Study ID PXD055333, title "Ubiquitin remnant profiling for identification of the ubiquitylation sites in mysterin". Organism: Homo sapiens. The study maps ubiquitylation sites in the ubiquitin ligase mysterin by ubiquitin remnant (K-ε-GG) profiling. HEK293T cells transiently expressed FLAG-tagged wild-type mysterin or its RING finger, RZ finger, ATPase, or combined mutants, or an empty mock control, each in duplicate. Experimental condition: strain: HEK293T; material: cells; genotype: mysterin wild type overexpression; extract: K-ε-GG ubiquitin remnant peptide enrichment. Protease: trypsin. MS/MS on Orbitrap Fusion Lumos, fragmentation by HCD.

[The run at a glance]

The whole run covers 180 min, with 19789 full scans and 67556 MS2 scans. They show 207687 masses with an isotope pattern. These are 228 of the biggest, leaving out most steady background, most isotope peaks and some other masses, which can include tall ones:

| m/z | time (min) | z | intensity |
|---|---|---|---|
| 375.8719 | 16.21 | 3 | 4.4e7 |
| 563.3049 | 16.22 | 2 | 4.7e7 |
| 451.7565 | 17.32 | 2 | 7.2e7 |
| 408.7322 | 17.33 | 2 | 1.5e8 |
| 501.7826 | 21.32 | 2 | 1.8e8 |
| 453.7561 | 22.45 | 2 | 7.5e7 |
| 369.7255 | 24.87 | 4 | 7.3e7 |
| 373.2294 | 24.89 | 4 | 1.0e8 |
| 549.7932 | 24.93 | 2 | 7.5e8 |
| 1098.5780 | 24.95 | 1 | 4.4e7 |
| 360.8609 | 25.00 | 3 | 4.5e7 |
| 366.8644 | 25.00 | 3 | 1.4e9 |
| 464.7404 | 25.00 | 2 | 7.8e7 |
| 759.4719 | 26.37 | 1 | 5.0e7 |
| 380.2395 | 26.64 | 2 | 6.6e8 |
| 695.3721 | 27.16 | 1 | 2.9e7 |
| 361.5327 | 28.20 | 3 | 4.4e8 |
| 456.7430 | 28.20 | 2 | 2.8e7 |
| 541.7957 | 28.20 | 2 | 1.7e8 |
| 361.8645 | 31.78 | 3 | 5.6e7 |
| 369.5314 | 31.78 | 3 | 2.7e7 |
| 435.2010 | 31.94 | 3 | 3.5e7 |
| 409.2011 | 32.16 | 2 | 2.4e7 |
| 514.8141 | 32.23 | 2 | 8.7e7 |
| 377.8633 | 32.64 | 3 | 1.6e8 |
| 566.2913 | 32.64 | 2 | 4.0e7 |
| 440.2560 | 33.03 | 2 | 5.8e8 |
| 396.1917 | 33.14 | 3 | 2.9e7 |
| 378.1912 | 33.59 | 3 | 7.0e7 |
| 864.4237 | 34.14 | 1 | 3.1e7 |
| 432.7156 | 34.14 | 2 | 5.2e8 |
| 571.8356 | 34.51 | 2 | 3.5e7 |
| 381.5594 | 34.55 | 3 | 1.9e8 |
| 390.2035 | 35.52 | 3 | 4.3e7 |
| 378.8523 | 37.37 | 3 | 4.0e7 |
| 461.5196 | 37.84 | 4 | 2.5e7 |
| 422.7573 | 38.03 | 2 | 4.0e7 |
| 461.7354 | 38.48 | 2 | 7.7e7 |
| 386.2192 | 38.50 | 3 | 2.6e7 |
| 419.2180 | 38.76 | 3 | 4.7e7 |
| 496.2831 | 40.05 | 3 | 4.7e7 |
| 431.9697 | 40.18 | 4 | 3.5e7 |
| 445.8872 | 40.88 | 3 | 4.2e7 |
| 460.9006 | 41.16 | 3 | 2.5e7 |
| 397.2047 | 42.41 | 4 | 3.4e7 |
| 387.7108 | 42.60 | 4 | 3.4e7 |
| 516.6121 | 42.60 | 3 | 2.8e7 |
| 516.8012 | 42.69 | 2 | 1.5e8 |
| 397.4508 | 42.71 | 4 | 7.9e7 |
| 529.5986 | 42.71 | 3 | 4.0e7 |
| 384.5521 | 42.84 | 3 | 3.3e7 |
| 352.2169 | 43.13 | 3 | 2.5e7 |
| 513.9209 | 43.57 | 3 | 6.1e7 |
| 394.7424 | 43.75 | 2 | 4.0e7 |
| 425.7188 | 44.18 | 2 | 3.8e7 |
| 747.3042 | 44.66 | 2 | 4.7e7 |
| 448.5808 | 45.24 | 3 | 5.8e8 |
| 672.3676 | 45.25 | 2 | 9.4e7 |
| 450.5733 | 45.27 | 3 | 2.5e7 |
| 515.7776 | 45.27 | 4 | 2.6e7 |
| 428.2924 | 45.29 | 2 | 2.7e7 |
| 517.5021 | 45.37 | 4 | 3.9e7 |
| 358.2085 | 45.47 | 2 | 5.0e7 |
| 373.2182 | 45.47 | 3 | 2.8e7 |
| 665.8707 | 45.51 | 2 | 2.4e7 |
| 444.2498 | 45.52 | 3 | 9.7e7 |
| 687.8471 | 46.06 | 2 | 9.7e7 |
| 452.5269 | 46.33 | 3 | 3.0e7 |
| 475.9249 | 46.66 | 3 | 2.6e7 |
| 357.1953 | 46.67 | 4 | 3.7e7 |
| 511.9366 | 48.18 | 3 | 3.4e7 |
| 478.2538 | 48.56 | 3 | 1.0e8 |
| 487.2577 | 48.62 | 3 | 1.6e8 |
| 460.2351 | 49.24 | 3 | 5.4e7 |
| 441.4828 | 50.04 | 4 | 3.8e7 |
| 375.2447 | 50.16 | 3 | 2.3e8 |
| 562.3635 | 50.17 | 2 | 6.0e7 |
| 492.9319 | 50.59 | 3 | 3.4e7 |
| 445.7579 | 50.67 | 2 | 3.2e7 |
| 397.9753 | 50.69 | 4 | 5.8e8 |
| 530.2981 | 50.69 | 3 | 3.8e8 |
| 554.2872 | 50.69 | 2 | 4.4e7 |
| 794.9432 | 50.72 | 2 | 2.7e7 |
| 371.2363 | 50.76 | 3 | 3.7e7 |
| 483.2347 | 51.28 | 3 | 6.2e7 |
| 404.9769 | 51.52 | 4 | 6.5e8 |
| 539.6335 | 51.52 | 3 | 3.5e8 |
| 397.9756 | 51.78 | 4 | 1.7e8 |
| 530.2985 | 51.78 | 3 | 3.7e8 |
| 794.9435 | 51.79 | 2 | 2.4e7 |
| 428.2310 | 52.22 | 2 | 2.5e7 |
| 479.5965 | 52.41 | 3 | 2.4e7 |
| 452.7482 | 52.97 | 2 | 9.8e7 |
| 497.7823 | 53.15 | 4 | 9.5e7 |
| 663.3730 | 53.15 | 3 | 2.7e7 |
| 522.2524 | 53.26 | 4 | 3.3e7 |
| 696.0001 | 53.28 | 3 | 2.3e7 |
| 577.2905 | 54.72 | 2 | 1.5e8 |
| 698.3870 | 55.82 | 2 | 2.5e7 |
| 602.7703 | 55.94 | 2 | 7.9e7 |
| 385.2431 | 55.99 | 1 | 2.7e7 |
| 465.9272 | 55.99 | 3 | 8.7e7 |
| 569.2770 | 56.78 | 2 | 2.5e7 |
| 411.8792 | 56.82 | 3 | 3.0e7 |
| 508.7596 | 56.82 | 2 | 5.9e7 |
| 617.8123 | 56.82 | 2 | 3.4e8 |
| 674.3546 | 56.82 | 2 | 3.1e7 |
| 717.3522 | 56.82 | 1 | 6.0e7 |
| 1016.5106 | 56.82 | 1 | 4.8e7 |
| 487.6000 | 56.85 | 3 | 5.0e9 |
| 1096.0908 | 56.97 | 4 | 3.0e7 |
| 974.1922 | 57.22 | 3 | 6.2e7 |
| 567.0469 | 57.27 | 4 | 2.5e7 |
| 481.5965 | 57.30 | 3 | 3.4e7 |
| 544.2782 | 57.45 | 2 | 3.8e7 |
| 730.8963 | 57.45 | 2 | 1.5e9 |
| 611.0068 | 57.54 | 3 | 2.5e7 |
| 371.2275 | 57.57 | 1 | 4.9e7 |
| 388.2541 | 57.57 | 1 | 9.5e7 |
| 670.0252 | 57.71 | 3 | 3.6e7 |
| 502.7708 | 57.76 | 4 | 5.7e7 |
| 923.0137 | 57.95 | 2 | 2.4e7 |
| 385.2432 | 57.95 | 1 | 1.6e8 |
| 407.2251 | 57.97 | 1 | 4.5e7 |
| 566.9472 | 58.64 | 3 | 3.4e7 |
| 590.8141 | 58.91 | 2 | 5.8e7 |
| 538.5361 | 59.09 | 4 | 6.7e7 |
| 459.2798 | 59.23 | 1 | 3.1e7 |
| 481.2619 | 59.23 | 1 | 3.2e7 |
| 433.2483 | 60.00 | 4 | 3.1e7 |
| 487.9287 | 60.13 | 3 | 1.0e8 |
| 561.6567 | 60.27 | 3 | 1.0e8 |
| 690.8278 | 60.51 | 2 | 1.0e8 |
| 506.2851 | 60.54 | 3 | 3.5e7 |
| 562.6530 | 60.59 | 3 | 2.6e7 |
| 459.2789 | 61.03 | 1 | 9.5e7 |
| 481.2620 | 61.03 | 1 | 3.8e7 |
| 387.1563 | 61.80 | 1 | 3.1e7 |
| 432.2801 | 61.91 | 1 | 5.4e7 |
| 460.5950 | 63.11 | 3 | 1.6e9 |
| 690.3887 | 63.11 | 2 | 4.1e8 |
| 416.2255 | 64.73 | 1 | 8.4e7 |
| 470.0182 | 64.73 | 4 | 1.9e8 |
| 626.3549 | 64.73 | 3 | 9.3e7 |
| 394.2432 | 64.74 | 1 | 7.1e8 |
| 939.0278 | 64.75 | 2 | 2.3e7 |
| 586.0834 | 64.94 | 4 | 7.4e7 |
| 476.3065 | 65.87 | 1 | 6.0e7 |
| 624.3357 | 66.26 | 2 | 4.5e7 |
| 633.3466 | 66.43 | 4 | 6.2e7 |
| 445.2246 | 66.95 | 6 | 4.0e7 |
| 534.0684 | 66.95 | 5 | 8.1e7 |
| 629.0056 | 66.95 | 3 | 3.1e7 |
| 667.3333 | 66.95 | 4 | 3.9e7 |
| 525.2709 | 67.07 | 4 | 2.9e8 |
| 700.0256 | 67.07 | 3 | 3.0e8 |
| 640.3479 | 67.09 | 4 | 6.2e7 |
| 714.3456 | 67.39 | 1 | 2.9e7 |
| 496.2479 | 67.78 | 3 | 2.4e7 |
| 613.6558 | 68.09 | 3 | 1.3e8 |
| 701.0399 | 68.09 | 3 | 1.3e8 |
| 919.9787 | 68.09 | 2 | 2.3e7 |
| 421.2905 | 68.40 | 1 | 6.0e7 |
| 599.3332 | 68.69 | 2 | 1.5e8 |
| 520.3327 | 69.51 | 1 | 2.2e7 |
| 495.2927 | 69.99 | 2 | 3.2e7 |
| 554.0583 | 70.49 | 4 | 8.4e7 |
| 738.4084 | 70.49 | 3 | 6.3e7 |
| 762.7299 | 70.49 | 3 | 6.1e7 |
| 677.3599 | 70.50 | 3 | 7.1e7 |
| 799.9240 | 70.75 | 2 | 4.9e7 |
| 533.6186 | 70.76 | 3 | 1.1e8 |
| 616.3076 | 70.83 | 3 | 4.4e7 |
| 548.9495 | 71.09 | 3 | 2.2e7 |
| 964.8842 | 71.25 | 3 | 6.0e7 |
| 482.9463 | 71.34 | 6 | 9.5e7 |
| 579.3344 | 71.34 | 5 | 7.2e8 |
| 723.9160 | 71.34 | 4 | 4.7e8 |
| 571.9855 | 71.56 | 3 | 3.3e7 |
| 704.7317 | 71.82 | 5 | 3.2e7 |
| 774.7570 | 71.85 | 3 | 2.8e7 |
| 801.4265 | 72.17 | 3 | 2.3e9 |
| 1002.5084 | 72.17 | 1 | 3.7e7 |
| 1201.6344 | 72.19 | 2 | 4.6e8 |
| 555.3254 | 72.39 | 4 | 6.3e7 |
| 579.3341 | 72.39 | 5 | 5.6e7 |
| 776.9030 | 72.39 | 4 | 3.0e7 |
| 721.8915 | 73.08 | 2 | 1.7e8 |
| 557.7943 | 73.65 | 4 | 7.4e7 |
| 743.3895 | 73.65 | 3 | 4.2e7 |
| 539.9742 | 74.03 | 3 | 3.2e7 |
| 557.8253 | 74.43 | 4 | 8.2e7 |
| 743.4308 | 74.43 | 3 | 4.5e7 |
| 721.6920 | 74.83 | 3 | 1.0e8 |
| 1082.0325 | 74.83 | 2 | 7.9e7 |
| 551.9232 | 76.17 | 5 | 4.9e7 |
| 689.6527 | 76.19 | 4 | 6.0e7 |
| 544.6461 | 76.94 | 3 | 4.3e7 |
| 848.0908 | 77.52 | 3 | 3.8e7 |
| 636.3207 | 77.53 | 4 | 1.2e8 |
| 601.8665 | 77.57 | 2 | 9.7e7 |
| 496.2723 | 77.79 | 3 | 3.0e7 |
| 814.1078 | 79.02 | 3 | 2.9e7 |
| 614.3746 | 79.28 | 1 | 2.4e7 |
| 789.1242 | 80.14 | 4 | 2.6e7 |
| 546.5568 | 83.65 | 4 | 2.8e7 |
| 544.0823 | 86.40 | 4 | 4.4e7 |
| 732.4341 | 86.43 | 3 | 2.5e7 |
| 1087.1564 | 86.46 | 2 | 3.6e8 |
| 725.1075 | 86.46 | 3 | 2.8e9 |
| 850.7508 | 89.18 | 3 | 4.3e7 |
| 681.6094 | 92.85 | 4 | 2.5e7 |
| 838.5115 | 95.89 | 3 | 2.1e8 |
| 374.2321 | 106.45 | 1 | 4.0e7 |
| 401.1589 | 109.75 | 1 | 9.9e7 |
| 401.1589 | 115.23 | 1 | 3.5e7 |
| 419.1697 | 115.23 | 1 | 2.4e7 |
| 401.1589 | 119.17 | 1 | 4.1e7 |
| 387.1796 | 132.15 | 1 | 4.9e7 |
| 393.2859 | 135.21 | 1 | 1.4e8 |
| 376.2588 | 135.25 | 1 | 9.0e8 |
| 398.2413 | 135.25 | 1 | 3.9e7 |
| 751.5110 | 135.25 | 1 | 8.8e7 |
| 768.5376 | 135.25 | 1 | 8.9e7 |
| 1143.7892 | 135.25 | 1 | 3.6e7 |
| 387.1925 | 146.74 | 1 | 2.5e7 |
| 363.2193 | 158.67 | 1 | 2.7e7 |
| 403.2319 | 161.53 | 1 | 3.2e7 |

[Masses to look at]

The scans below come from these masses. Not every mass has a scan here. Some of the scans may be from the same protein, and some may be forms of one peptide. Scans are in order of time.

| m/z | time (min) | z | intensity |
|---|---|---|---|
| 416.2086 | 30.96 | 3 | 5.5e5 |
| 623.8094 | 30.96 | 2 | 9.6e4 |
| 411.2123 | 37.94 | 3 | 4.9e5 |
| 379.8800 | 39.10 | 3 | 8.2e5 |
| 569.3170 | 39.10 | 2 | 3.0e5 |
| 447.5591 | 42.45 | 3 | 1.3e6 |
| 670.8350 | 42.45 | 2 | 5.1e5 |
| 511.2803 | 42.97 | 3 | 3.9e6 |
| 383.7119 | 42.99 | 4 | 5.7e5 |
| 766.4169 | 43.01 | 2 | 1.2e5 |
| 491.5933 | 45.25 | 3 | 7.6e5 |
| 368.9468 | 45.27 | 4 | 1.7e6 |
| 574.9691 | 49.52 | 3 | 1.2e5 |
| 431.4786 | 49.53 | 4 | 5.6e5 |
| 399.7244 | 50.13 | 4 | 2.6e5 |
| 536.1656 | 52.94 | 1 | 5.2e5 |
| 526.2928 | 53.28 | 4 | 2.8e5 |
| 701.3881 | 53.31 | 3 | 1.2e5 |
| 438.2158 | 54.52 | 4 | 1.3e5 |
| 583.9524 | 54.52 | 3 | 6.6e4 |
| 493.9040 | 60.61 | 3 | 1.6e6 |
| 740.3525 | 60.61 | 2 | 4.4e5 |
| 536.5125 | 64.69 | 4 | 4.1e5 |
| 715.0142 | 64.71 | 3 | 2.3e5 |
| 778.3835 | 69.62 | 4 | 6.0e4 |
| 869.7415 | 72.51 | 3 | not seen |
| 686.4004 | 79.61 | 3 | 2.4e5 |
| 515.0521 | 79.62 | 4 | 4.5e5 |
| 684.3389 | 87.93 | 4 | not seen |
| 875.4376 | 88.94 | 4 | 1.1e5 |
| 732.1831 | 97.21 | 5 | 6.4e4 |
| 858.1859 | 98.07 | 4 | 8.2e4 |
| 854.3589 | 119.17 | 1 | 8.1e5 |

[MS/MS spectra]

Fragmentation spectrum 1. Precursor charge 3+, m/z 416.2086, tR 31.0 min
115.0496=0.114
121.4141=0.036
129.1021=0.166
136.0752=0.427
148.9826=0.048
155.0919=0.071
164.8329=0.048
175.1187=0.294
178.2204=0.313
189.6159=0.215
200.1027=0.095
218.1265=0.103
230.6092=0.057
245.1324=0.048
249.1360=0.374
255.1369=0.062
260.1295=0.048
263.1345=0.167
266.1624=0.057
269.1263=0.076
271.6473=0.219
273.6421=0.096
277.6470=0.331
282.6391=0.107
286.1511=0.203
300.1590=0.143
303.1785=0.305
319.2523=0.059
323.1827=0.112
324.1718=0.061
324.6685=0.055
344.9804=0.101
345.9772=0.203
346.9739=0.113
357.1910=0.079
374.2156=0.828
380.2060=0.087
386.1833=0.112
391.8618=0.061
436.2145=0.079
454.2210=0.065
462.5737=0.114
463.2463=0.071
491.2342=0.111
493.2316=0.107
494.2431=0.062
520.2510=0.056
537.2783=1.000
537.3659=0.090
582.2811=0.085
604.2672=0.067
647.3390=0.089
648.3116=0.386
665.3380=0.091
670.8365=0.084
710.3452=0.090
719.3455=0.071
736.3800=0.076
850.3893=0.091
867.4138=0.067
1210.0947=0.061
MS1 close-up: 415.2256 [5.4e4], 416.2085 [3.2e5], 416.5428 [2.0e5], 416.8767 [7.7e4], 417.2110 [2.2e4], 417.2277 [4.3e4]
Candidate: HK[GG]MAQYAQR
Confidence: near certain
Not ruled out: none close
Source protein: Exosome complex exonuclease RRP44 (DIS3, Q9Y2L1)
Fragment annotation: 136.0752 (imm(Y)), 175.1187 (y1+), 200.1027 (internal-AQ), 282.6391 (b4-H2O++), 286.1511 (y2-NH3+), 303.1785 (y2+), 357.1910 (y3-NH3+), 374.2156 (y3+), 380.2060 (b2+), 493.2316 (b3-H2O+), 520.2510 (y4-NH3+), 537.2783 (y4+), 582.2811 (b4+), 648.3116 (y5-NH3+), 665.3380 (y5+), 710.3452 (b5+), 719.3455 (y6-NH3+), 736.3800 (y6+), 850.3893 (y7-NH3+), 867.4138 (y7+)

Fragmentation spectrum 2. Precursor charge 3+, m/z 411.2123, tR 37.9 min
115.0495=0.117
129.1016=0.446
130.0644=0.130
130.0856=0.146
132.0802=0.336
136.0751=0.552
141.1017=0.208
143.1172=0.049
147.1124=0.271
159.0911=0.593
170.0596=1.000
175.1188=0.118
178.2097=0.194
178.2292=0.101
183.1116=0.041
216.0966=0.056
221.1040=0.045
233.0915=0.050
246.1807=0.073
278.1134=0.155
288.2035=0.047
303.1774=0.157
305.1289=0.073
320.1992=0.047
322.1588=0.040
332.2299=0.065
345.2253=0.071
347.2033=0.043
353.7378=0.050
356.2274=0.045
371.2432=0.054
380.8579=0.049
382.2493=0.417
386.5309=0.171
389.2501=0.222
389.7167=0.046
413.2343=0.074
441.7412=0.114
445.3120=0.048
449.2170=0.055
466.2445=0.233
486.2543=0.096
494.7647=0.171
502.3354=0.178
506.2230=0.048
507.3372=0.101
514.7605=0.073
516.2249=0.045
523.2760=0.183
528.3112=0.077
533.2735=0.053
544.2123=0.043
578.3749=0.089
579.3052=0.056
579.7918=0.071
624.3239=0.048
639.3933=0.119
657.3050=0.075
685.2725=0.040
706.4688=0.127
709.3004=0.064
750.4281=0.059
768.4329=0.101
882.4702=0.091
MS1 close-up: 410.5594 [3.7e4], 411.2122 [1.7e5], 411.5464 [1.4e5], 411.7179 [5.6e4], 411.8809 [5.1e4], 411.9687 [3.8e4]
Candidate: WYNEHLK[GG]K
Confidence: near certain
Not ruled out: none close
Source protein: Exosome complex exonuclease RRP44 (DIS3, Q9Y2L1)
Fragment annotation: 129.1016 (y1-H2O+), 130.0856 (y1-NH3+), 136.0751 (imm(Y)), 147.1124 (y1+), 159.0911 (imm(W)), 320.1992 (y4++), 389.2501 (y2+), 441.7412 (y6++), 502.3354 (y3+), 514.7605 (y7-NH3++), 523.2760 (y7++), 544.2123 (internal-YNEH), 639.3933 (y4+), 750.4281 (y5-H2O+), 768.4329 (y5+), 882.4702 (y6+)

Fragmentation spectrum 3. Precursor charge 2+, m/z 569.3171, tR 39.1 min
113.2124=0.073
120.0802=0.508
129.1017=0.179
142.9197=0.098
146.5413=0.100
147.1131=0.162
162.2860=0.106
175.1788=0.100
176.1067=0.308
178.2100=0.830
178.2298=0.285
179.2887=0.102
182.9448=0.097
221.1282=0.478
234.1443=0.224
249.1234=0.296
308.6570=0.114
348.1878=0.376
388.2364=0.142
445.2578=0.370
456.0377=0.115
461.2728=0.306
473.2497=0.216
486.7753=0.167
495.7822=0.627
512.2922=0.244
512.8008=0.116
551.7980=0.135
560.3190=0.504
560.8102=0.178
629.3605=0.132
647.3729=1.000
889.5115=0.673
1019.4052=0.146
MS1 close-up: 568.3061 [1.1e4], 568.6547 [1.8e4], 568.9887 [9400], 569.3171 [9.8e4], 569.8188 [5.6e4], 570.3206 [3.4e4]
Candidate: FTK[GG]SVINSK
Confidence: near certain
Not ruled out: none close
Source protein: Exosome complex exonuclease RRP44 (DIS3, Q9Y2L1)
Fragment annotation: 120.0802 (imm(F)), 129.1017 (y1-H2O+), 147.1131 (y1+), 221.1282 (a2+), 234.1443 (y2+), 249.1234 (b2+), 348.1878 (y3+), 445.2578 (y7++), 461.2728 (y4+), 473.2497 (b3-H2O+), 486.7753 (y8-H2O++), 495.7822 (y8++), 629.3605 (y6-H2O+), 647.3729 (y6+), 889.5115 (y7+)

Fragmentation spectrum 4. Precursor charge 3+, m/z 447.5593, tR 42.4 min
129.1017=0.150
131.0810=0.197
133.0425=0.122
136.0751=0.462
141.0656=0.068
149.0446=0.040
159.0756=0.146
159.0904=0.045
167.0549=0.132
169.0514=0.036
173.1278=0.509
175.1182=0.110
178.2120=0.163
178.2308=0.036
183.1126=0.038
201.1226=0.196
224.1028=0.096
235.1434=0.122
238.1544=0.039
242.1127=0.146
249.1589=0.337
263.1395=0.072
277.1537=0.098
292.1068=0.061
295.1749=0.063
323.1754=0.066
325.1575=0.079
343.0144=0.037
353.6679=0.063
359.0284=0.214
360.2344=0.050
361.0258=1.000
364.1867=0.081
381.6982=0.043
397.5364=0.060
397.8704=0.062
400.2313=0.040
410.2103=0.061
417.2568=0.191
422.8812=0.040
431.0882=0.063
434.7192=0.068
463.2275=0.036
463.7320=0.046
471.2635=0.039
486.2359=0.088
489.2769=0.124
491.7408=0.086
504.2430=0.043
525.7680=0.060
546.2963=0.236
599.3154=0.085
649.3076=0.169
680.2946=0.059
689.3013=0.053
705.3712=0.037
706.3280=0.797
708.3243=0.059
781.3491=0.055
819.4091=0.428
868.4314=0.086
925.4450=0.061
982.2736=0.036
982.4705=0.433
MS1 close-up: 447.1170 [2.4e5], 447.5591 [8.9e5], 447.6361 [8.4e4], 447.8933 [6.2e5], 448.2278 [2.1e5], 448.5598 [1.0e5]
Candidate: GTTVYLC[Carbamidomethyl]EK[GG]R
Confidence: near certain
Not ruled out: none close
Source protein: Exosome complex exonuclease RRP44 (DIS3, Q9Y2L1)
Fragment annotation: 131.0810 (a2+), 133.0425 (imm(C(cam))), 136.0751 (imm(Y)), 141.0656 (b2-H2O+), 159.0756 (b2+), 173.1278 (internal-TV-CO), 175.1182 (y1+), 183.1126 (internal-TV-H2O), 201.1226 (internal-TV), 235.1434 (internal-VY-CO), 242.1127 (b3-H2O+), 249.1589 (internal-YL-CO), 263.1395 (internal-VY), 277.1537 (internal-YL), 353.6679 (y4++), 364.1867 (internal-TVY), 400.2313 (y2-NH3+), 410.2103 (y5++), 417.2568 (y2+), 491.7408 (y6++), 504.2430 (b5-H2O+), 546.2963 (y3+), 689.3013 (y4-NH3+), 706.3280 (y4+), 819.4091 (y5+), 982.4705 (y6+)

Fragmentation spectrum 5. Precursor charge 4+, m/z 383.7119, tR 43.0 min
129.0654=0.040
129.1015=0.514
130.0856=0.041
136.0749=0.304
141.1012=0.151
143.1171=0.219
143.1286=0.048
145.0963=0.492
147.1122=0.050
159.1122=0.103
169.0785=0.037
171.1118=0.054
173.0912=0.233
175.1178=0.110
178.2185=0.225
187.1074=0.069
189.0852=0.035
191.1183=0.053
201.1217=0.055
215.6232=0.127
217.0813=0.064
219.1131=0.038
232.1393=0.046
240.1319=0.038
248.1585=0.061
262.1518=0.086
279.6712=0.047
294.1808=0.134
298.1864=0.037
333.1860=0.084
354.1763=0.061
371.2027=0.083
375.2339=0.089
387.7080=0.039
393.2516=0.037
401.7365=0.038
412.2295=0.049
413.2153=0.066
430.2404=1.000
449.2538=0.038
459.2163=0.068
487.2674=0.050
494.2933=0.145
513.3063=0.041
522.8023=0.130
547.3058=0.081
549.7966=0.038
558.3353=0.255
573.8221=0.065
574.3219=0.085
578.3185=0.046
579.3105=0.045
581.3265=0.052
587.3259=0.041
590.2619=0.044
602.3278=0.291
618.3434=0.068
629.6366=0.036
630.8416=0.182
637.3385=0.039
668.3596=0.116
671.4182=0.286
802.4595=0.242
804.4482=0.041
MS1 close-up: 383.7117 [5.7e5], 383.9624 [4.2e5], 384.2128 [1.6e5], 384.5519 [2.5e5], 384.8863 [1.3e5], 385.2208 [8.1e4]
Candidate: TAVSEK[GG]MLKPTGR
Confidence: near certain
Not ruled out: none close
Source protein: Exosome complex exonuclease RRP44 (DIS3, Q9Y2L1)
Fragment annotation: 143.1171 (internal-AV-CO), 145.0963 (a2+), 159.1122 (internal-VS-CO), 171.1118 (internal-AV), 173.0912 (b2+), 175.1178 (y1+), 187.1074 (internal-VS), 189.0852 (internal-SE-CO), 215.6232 (y4++), 217.0813 (internal-SE), 232.1393 (y2+), 279.6712 (y5++), 333.1860 (y3+), 401.7365 (y7++), 412.2295 (y4-H2O+), 413.2153 (y4-NH3+), 430.2404 (y4+), 459.2163 (internal-SEK[GG]), 487.2674 (internal-K[GG]ML), 522.8023 (y8++), 558.3353 (y5+), 578.3185 (y9-H2O++), 587.3259 (y9++), 590.2619 (internal-SEK[GG]M), 630.8416 (y10++), 671.4182 (y6+), 802.4595 (y7+)

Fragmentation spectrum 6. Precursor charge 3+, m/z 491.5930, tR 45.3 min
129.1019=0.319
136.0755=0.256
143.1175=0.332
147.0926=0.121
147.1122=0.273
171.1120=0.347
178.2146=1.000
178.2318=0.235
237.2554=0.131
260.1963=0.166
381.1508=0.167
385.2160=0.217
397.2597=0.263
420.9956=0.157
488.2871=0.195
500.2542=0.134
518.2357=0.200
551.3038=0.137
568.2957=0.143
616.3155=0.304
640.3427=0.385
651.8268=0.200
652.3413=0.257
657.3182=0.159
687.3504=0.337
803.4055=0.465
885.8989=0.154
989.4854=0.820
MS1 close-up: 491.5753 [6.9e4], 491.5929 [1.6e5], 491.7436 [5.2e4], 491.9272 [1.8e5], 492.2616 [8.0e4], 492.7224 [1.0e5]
Candidate: VAAK[GG]WYNEHLK
Confidence: near certain
Not ruled out: none close
Source protein: Exosome complex exonuclease RRP44 (DIS3, Q9Y2L1)
Fragment annotation: 129.1019 (y1-H2O+), 136.0755 (imm(Y)), 143.1175 (a2+), 147.1122 (y1+), 171.1120 (b2+), 260.1963 (y2+), 381.1508 (internal-NEH), 385.2160 (internal-AAK[GG]), 397.2597 (y3+), 616.3155 (y8++), 640.3427 (y5+), 651.8268 (y9++), 687.3504 (y10++), 803.4055 (y6+), 989.4854 (y7+)

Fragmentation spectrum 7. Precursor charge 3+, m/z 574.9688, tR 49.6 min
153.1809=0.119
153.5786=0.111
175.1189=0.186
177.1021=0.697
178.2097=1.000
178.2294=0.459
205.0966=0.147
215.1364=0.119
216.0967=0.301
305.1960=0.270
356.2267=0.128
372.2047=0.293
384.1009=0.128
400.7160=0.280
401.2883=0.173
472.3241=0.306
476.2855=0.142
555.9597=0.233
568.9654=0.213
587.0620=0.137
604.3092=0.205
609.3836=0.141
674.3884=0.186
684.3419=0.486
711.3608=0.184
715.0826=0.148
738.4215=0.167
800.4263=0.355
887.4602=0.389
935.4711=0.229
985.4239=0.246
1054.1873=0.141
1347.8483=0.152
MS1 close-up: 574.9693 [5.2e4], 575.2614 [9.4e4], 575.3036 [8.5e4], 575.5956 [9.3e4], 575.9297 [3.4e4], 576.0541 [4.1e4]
Candidate: K[GG]IHEEFSEHALLR
Confidence: near certain
Not ruled out: none close
Source protein: Exosome complex exonuclease RRP44 (DIS3, Q9Y2L1)
Fragment annotation: 175.1189 (y1+), 305.1960 (y5++), 356.2267 (b2+), 401.2883 (y3+), 472.3241 (y4+), 568.9654 (parent-H2O+++), 609.3836 (y5+), 684.3419 (y11++), 738.4215 (y6+)

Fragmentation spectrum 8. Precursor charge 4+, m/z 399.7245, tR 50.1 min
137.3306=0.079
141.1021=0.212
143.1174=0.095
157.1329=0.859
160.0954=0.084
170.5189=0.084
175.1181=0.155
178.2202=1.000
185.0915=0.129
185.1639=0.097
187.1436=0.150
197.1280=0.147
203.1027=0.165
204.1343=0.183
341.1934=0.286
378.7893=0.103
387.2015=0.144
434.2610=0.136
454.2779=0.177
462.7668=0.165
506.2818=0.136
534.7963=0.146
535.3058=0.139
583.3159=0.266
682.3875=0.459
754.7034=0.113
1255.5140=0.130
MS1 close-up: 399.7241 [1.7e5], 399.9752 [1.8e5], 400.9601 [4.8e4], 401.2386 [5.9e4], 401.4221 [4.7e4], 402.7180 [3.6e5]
Candidate: AIETLSGK[GG]VELHGK
Confidence: near certain
Not ruled out: none close
Source protein: Insulin-like growth factor 2 mRNA-binding protein 2 (IGF2BP2, Q9Y6M1)
Fragment annotation: 157.1329 (a2+), 204.1343 (y2+), 341.1934 (y3+), 387.2015 (internal-SGK[GG]), 454.2779 (y4+), 462.7668 (y7++), 534.7963 (y9++), 583.3159 (y5+), 682.3875 (y6+)

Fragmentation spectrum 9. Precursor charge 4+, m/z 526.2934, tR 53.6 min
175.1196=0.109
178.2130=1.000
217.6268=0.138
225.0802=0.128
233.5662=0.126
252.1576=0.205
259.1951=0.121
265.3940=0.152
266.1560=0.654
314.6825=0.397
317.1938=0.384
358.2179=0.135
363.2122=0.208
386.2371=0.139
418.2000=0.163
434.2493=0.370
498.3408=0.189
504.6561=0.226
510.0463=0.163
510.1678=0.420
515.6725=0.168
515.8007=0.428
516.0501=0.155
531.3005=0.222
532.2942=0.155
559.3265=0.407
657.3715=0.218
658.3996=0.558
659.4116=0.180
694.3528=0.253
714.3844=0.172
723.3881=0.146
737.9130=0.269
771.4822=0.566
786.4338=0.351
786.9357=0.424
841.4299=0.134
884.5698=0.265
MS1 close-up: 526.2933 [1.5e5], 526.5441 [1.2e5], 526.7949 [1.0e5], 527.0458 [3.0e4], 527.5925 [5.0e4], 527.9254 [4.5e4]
Candidate: KHPAPPPSNYEILVK[GG]AAR
Confidence: near certain
Not ruled out: none close
Source protein: Exosome complex exonuclease RRP44 (DIS3, Q9Y2L1)
Fragment annotation: 175.1196 (y1+), 217.6268 (b4++), 266.1560 (b2+), 314.6825 (b6++), 317.1938 (y3+), 363.2122 (b3+), 434.2493 (b4+), 531.3005 (b5+), 559.3265 (y4+), 658.3996 (y5+), 737.9130 (y12++), 771.4822 (y6+), 786.4338 (y13++), 786.9357 (y13++ iso1), 884.5698 (y7+)

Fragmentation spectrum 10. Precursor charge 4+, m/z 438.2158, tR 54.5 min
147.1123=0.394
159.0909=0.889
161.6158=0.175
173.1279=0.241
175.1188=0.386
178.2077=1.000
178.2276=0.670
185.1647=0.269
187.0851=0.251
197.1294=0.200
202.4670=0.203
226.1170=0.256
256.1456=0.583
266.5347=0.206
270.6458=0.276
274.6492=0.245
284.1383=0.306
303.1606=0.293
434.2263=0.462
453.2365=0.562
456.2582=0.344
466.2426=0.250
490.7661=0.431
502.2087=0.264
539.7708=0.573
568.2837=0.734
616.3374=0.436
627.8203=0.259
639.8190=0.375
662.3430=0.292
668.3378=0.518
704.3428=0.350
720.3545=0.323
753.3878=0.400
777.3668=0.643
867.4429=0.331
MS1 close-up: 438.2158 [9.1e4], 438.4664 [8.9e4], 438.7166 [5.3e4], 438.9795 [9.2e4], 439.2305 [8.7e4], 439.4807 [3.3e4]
Candidate: MPWSITEKDMK[GG]NR
Confidence: near certain
Not ruled out: none close
Source protein: Exosome complex exonuclease RRP44 (DIS3, Q9Y2L1)
Fragment annotation: 159.0909 (imm(W)), 175.1188 (y1+), 453.2365 (y6++), 502.2087 (b4+), 568.2837 (y8++), 662.3430 (y4+), 668.3378 (y10++), 777.3668 (y5+)

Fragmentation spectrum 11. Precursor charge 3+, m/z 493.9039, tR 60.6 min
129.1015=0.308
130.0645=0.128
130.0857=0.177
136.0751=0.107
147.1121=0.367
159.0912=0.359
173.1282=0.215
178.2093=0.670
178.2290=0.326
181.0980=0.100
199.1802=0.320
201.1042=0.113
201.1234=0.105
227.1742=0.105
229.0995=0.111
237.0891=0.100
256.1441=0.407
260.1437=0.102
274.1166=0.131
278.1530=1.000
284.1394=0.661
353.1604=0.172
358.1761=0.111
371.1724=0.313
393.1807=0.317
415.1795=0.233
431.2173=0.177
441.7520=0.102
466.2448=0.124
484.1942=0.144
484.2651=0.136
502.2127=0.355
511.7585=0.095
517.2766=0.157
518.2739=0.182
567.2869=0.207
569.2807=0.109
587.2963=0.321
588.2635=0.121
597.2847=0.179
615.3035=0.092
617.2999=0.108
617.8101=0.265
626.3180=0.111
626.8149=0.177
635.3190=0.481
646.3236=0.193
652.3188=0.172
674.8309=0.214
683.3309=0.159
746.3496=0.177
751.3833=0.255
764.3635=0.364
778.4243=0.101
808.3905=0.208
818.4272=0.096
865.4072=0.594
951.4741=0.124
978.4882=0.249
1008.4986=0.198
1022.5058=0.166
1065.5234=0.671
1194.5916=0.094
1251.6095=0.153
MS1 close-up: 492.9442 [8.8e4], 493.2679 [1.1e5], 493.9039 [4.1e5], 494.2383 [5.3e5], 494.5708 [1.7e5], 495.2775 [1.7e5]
Candidate: MPWSITEK[GG]DMK
Confidence: near certain
Not ruled out: none close
Source protein: Exosome complex exonuclease RRP44 (DIS3, Q9Y2L1)
Fragment annotation: 129.1015 (y1-H2O+), 130.0857 (y1-NH3+), 147.1121 (y1+), 159.0912 (imm(W)), 173.1282 (internal-SI-CO), 201.1042 (a2+), 201.1234 (internal-SI), 229.0995 (b2+), 256.1441 (internal-PW-CO), 260.1437 (y2-H2O+), 274.1166 (internal-WS), 278.1530 (y2+), 284.1394 (internal-PW), 353.1604 (internal-PWS-H2O), 371.1724 (internal-PWS), 393.1807 (y3+), 415.1795 (b3+), 484.1942 (b4-H2O+), 502.2127 (b4+), 587.2963 (a5+), 588.2635 (internal-TEK[GG]D), 597.2847 (b5-H2O+), 615.3035 (b5+), 617.2999 (y4-H2O+), 635.3190 (y4+), 674.8309 (y10++), 746.3496 (y5-H2O+), 764.3635 (y5+), 865.4072 (y6+), 978.4882 (y7+), 1065.5234 (y8+), 1251.6095 (y9+)

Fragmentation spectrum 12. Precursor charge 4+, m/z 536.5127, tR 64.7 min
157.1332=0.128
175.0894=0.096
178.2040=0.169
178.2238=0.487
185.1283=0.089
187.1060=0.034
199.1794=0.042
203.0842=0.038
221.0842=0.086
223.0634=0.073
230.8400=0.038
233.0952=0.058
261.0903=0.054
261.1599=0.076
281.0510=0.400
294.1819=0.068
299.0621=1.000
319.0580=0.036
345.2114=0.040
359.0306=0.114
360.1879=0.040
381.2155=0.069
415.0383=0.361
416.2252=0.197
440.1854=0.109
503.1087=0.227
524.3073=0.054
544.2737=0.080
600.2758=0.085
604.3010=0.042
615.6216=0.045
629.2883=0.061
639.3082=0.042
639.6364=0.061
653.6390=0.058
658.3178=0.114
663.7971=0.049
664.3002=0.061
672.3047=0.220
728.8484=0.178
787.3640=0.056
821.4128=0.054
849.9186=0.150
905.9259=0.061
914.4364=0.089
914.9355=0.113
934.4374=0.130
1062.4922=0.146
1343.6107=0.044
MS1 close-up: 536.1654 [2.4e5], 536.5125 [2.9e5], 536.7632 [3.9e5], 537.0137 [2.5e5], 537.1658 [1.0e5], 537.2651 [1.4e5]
Candidate: IAMEK[GG]LSGHQFENYSFK
Confidence: near certain
Not ruled out: none close
Source protein: Insulin-like growth factor 2 mRNA-binding protein 2 (IGF2BP2, Q9Y6M1)
Fragment annotation: 157.1332 (a2+), 185.1283 (b2+), 294.1819 (y2+), 381.2155 (y3+), 544.2737 (y4+), 600.2758 (y9++), 653.6390 (y15+++), 658.3178 (y5+), 663.7971 (y11-NH3++), 664.3002 (y11-NH3++ iso1), 672.3047 (y11++), 728.8484 (y12++), 787.3640 (y6+), 849.9186 (y13++), 905.9259 (y14-NH3++), 914.4364 (y14++), 914.9355 (y14++ iso1), 934.4374 (y7+), 1062.4922 (y8+), 1343.6107 (y11+)

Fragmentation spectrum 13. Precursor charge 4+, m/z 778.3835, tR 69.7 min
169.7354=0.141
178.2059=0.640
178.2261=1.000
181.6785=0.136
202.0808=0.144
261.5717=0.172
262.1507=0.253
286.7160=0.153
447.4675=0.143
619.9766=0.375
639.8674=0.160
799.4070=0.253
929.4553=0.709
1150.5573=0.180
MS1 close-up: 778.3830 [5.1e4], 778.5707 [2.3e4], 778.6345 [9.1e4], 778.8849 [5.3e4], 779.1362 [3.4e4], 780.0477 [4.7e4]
Candidate: SNIGTEGGPPPFVPFGQK[GG]C[Carbamidomethyl]VSHVQVDSR
Confidence: toss-up
Not ruled out: none close
Source protein: Tudor domain-containing protein 3 (TDRD3, Q9H7E2), if the peptide is right
Fragment annotation: 202.0808 (b2+), 262.1507 (y2+), 619.9766 (y15+++), 929.4553 (y15++)

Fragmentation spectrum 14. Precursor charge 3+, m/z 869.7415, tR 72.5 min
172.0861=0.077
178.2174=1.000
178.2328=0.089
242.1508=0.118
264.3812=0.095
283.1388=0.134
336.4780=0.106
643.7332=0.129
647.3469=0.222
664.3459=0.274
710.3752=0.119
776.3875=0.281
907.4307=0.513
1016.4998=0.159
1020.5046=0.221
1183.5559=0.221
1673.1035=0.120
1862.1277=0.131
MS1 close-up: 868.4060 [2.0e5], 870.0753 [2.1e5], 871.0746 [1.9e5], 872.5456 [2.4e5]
Candidate: ATQLEQMKEDYSYIMETK[GG]ER
Confidence: very likely
Not ruled out: none close
Source protein: Structural maintenance of chromosomes protein 6 (SMC6, Q96SB8)
Fragment annotation: 283.1388 (b3-H2O+), 647.3469 (y4+), 776.3875 (y5+), 907.4307 (y6+), 1020.5046 (y7+), 1183.5559 (y8+)

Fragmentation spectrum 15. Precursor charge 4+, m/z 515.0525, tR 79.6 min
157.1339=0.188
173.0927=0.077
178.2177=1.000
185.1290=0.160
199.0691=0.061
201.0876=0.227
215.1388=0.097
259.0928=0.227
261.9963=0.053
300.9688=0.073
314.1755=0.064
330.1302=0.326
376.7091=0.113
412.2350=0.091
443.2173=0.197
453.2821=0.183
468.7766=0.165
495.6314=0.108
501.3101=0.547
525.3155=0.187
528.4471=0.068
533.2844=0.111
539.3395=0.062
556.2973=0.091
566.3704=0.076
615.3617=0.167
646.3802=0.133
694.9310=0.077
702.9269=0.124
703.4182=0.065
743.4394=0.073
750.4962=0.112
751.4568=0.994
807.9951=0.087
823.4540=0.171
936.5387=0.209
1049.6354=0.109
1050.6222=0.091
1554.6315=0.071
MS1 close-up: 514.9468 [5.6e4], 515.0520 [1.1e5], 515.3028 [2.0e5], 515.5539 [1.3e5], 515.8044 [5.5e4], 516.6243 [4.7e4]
Candidate: LAEEIPLK[GG]ILAHNGLVGR
Confidence: near certain
Not ruled out: none close
Source protein: Insulin-like growth factor 2 mRNA-binding protein 2 (IGF2BP2, Q9Y6M1)
Fragment annotation: 157.1339 (a2+), 173.0927 (internal-AE-CO), 185.1290 (b2+), 201.0876 (internal-AE), 259.0928 (internal-EE), 314.1755 (b3+), 330.1302 (internal-AEE), 376.7091 (y7++), 412.2350 (y8++), 443.2173 (b4+), 453.2821 (internal-PLK[GG]), 468.7766 (y9++), 501.3101 (y5+), 525.3155 (y10++), 556.2973 (b5+), 566.3704 (internal-IPLK[GG]), 615.3617 (y6+), 646.3802 (y11++), 702.9269 (y12++), 751.4568 (y13++), 807.9951 (y14++), 823.4540 (y8+), 936.5387 (y9+), 1049.6354 (y10+)

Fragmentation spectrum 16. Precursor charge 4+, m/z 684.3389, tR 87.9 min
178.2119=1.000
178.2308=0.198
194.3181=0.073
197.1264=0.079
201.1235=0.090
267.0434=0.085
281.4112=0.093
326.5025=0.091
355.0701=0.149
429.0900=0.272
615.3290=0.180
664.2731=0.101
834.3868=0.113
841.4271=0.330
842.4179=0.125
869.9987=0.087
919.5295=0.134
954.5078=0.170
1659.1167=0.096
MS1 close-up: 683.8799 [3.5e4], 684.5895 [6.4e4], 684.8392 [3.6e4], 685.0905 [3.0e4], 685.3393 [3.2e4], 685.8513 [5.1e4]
Candidate: RIDMVPELLSSNLC[Carbamidomethyl]SLK[GG]C[Carbamidomethyl]DVDR
Confidence: toss-up
Not ruled out: none close
Source protein: Exosome complex exonuclease RRP44 (DIS3, Q9Y2L1), if the peptide is right
Fragment annotation: 615.3290 (b5+), 664.2731 (y5+), 834.3868 (y13++), 841.4271 (b7+), 954.5078 (b8+)

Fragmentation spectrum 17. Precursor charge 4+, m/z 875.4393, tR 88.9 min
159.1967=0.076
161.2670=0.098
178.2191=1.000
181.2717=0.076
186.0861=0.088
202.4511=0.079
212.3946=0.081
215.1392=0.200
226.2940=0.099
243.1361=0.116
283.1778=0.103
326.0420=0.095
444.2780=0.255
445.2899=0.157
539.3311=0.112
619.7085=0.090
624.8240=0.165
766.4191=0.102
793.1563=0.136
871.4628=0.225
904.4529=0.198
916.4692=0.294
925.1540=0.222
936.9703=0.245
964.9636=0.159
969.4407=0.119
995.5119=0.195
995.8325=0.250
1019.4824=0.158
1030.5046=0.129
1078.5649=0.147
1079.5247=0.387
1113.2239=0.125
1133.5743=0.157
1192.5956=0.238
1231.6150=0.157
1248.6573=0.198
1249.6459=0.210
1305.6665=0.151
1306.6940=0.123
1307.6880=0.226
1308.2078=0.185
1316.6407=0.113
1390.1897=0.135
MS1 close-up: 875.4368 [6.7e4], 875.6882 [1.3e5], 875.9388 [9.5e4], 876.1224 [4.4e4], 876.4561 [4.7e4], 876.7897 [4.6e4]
Candidate: YGLEGTVFFEEKDK[GG]PNPQLIYDDEIPSLK
Confidence: toss-up
Not ruled out: YGLEGTVFFEEK[GG]DKPNPQLIYDDEIPSLK, toss-up
Source protein: Exosome complex exonuclease RRP44 (DIS3, Q9Y2L1)
Fragment annotation, taking the likeliest candidate: 444.2780 (y4+), 871.4628 (y15++), 916.4692 (y8+), 1079.5247 (y9+), 1192.5956 (y10+), 1316.6407 (y21++), 1390.1897 (y22++)

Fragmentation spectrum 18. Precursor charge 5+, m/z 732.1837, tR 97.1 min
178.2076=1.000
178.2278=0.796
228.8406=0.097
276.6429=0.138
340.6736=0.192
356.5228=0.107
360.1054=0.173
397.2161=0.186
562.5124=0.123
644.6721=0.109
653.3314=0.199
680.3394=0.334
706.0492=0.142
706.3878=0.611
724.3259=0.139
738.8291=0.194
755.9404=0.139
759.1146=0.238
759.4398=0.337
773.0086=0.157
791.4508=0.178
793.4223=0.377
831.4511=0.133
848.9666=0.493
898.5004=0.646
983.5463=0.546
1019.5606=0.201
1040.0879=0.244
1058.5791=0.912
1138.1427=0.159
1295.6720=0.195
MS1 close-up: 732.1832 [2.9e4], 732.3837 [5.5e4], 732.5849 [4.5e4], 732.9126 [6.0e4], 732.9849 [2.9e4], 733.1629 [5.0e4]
Candidate: DKPNPQLIYDDEIPSLK[GG]IEDTVFHVFDKVK
Confidence: toss-up
Not ruled out: DKPNPQLIYDDEIPSLKIEDTVFHVFDK[GG]VK, long shot
Source protein: Exosome complex exonuclease RRP44 (DIS3, Q9Y2L1), if the peptide is right
Fragment annotation, taking the likeliest candidate: 276.6429 (b5++), 340.6736 (b6++), 360.1054 (internal-DDE), 397.2161 (b7++), 680.3394 (b6+), 706.0492 (y17+++), 793.4223 (b7+), 1019.5606 (y8+), 1058.5791 (y17++)

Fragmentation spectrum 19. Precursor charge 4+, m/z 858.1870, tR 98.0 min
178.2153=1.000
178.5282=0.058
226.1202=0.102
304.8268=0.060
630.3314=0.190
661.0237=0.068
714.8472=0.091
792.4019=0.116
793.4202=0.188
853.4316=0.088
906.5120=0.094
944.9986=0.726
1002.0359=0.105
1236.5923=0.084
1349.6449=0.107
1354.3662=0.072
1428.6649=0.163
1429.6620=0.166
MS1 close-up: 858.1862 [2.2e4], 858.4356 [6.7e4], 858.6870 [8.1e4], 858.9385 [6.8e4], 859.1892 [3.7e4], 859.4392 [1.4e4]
Candidate: DKPNPQLIYDDEIPSLK[GG]IEDTVFHVFDK
Confidence: toss-up
Not ruled out: none close
Source protein: Exosome complex exonuclease RRP44 (DIS3, Q9Y2L1), if the peptide is right
Fragment annotation: 226.1202 (b2-H2O+), 630.3314 (y15+++), 714.8472 (b12++), 792.4019 (y6+), 793.4202 (b7+), 906.5120 (b8+), 944.9986 (y15++), 1236.5923 (y10+), 1428.6649 (b12+), 1429.6620 (b12+ iso1)

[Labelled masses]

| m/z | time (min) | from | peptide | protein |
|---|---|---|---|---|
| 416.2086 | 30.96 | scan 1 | HK[GG]MAQYAQR | DIS3 |
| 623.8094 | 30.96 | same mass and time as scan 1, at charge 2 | HK[GG]MAQYAQR | DIS3 |
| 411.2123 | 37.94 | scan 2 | WYNEHLK[GG]K | DIS3 |
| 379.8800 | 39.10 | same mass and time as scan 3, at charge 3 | FTK[GG]SVINSK | DIS3 |
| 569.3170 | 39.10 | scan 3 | FTK[GG]SVINSK | DIS3 |
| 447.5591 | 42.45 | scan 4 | GTTVYLC[Carbamidomethyl]EK[GG]R | DIS3 |
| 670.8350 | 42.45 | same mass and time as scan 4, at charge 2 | GTTVYLC[Carbamidomethyl]EK[GG]R | DIS3 |
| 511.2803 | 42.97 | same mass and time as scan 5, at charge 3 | TAVSEK[GG]MLKPTGR | DIS3 |
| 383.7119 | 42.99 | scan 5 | TAVSEK[GG]MLKPTGR | DIS3 |
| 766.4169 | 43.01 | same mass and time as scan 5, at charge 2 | TAVSEK[GG]MLKPTGR | DIS3 |
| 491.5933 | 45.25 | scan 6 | VAAK[GG]WYNEHLK | DIS3 |
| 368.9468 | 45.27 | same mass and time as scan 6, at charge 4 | VAAK[GG]WYNEHLK | DIS3 |
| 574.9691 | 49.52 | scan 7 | K[GG]IHEEFSEHALLR | DIS3 |
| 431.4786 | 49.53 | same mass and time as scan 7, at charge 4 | K[GG]IHEEFSEHALLR | DIS3 |
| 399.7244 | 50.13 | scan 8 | AIETLSGK[GG]VELHGK | IGF2BP2 |
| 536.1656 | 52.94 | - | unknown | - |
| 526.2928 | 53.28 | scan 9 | KHPAPPPSNYEILVK[GG]AAR | DIS3 |
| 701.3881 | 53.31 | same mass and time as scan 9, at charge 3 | KHPAPPPSNYEILVK[GG]AAR | DIS3 |
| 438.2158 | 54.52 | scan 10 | MPWSITEKDMK[GG]NR | DIS3 |
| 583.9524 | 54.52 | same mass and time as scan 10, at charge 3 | MPWSITEKDMK[GG]NR | DIS3 |
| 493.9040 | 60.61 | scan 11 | MPWSITEK[GG]DMK | DIS3 |
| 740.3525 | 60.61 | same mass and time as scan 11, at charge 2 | MPWSITEK[GG]DMK | DIS3 |
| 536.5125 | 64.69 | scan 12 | IAMEK[GG]LSGHQFENYSFK | IGF2BP2 |
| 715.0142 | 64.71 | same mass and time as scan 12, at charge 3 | IAMEK[GG]LSGHQFENYSFK | IGF2BP2 |
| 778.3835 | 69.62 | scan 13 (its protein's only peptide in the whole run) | SNIGTEGGPPPFVPFGQK[GG]C[Carbamidomethyl]VSHVQVDSR (uncertain) | TDRD3, if the peptide is right (rests on one peptide) |
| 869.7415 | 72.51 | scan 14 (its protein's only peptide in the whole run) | ATQLEQMKEDYSYIMETK[GG]ER | SMC6 (rests on one peptide) |
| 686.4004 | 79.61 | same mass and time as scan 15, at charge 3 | LAEEIPLK[GG]ILAHNGLVGR | IGF2BP2 |
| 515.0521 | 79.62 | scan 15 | LAEEIPLK[GG]ILAHNGLVGR | IGF2BP2 |
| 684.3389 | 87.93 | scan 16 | RIDMVPELLSSNLC[Carbamidomethyl]SLK[GG]C[Carbamidomethyl]DVDR (uncertain) | DIS3, if the peptide is right |
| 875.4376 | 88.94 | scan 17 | YGLEGTVFFEEKDK[GG]PNPQLIYDDEIPSLK (site uncertain) | DIS3 |
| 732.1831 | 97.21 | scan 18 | DKPNPQLIYDDEIPSLK[GG]IEDTVFHVFDKVK (only a guess) | DIS3, if the peptide is right |
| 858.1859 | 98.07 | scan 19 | DKPNPQLIYDDEIPSLK[GG]IEDTVFHVFDK (uncertain) | DIS3, if the peptide is right |
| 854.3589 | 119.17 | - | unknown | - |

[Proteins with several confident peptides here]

- Scans 1, 2, 3, 4, 5, 6, 7, 9, 10, 11 and 17: 11 peptides of Exosome complex exonuclease RRP44 (DIS3, Q9Y2L1). These scans cover residues 151-162, 332-344, 455-467, 527-536, 577-585, 677-707, 821-829 and 867-895 of its 958 residues. Scans 16, 18 and 19 may belong here too.
- Scans 8, 12 and 15: 3 peptides of Insulin-like growth factor 2 mRNA-binding protein 2 (IGF2BP2, Q9Y6M1). These scans cover residues 54-67, 135-151 and 271-288 of its 599 residues.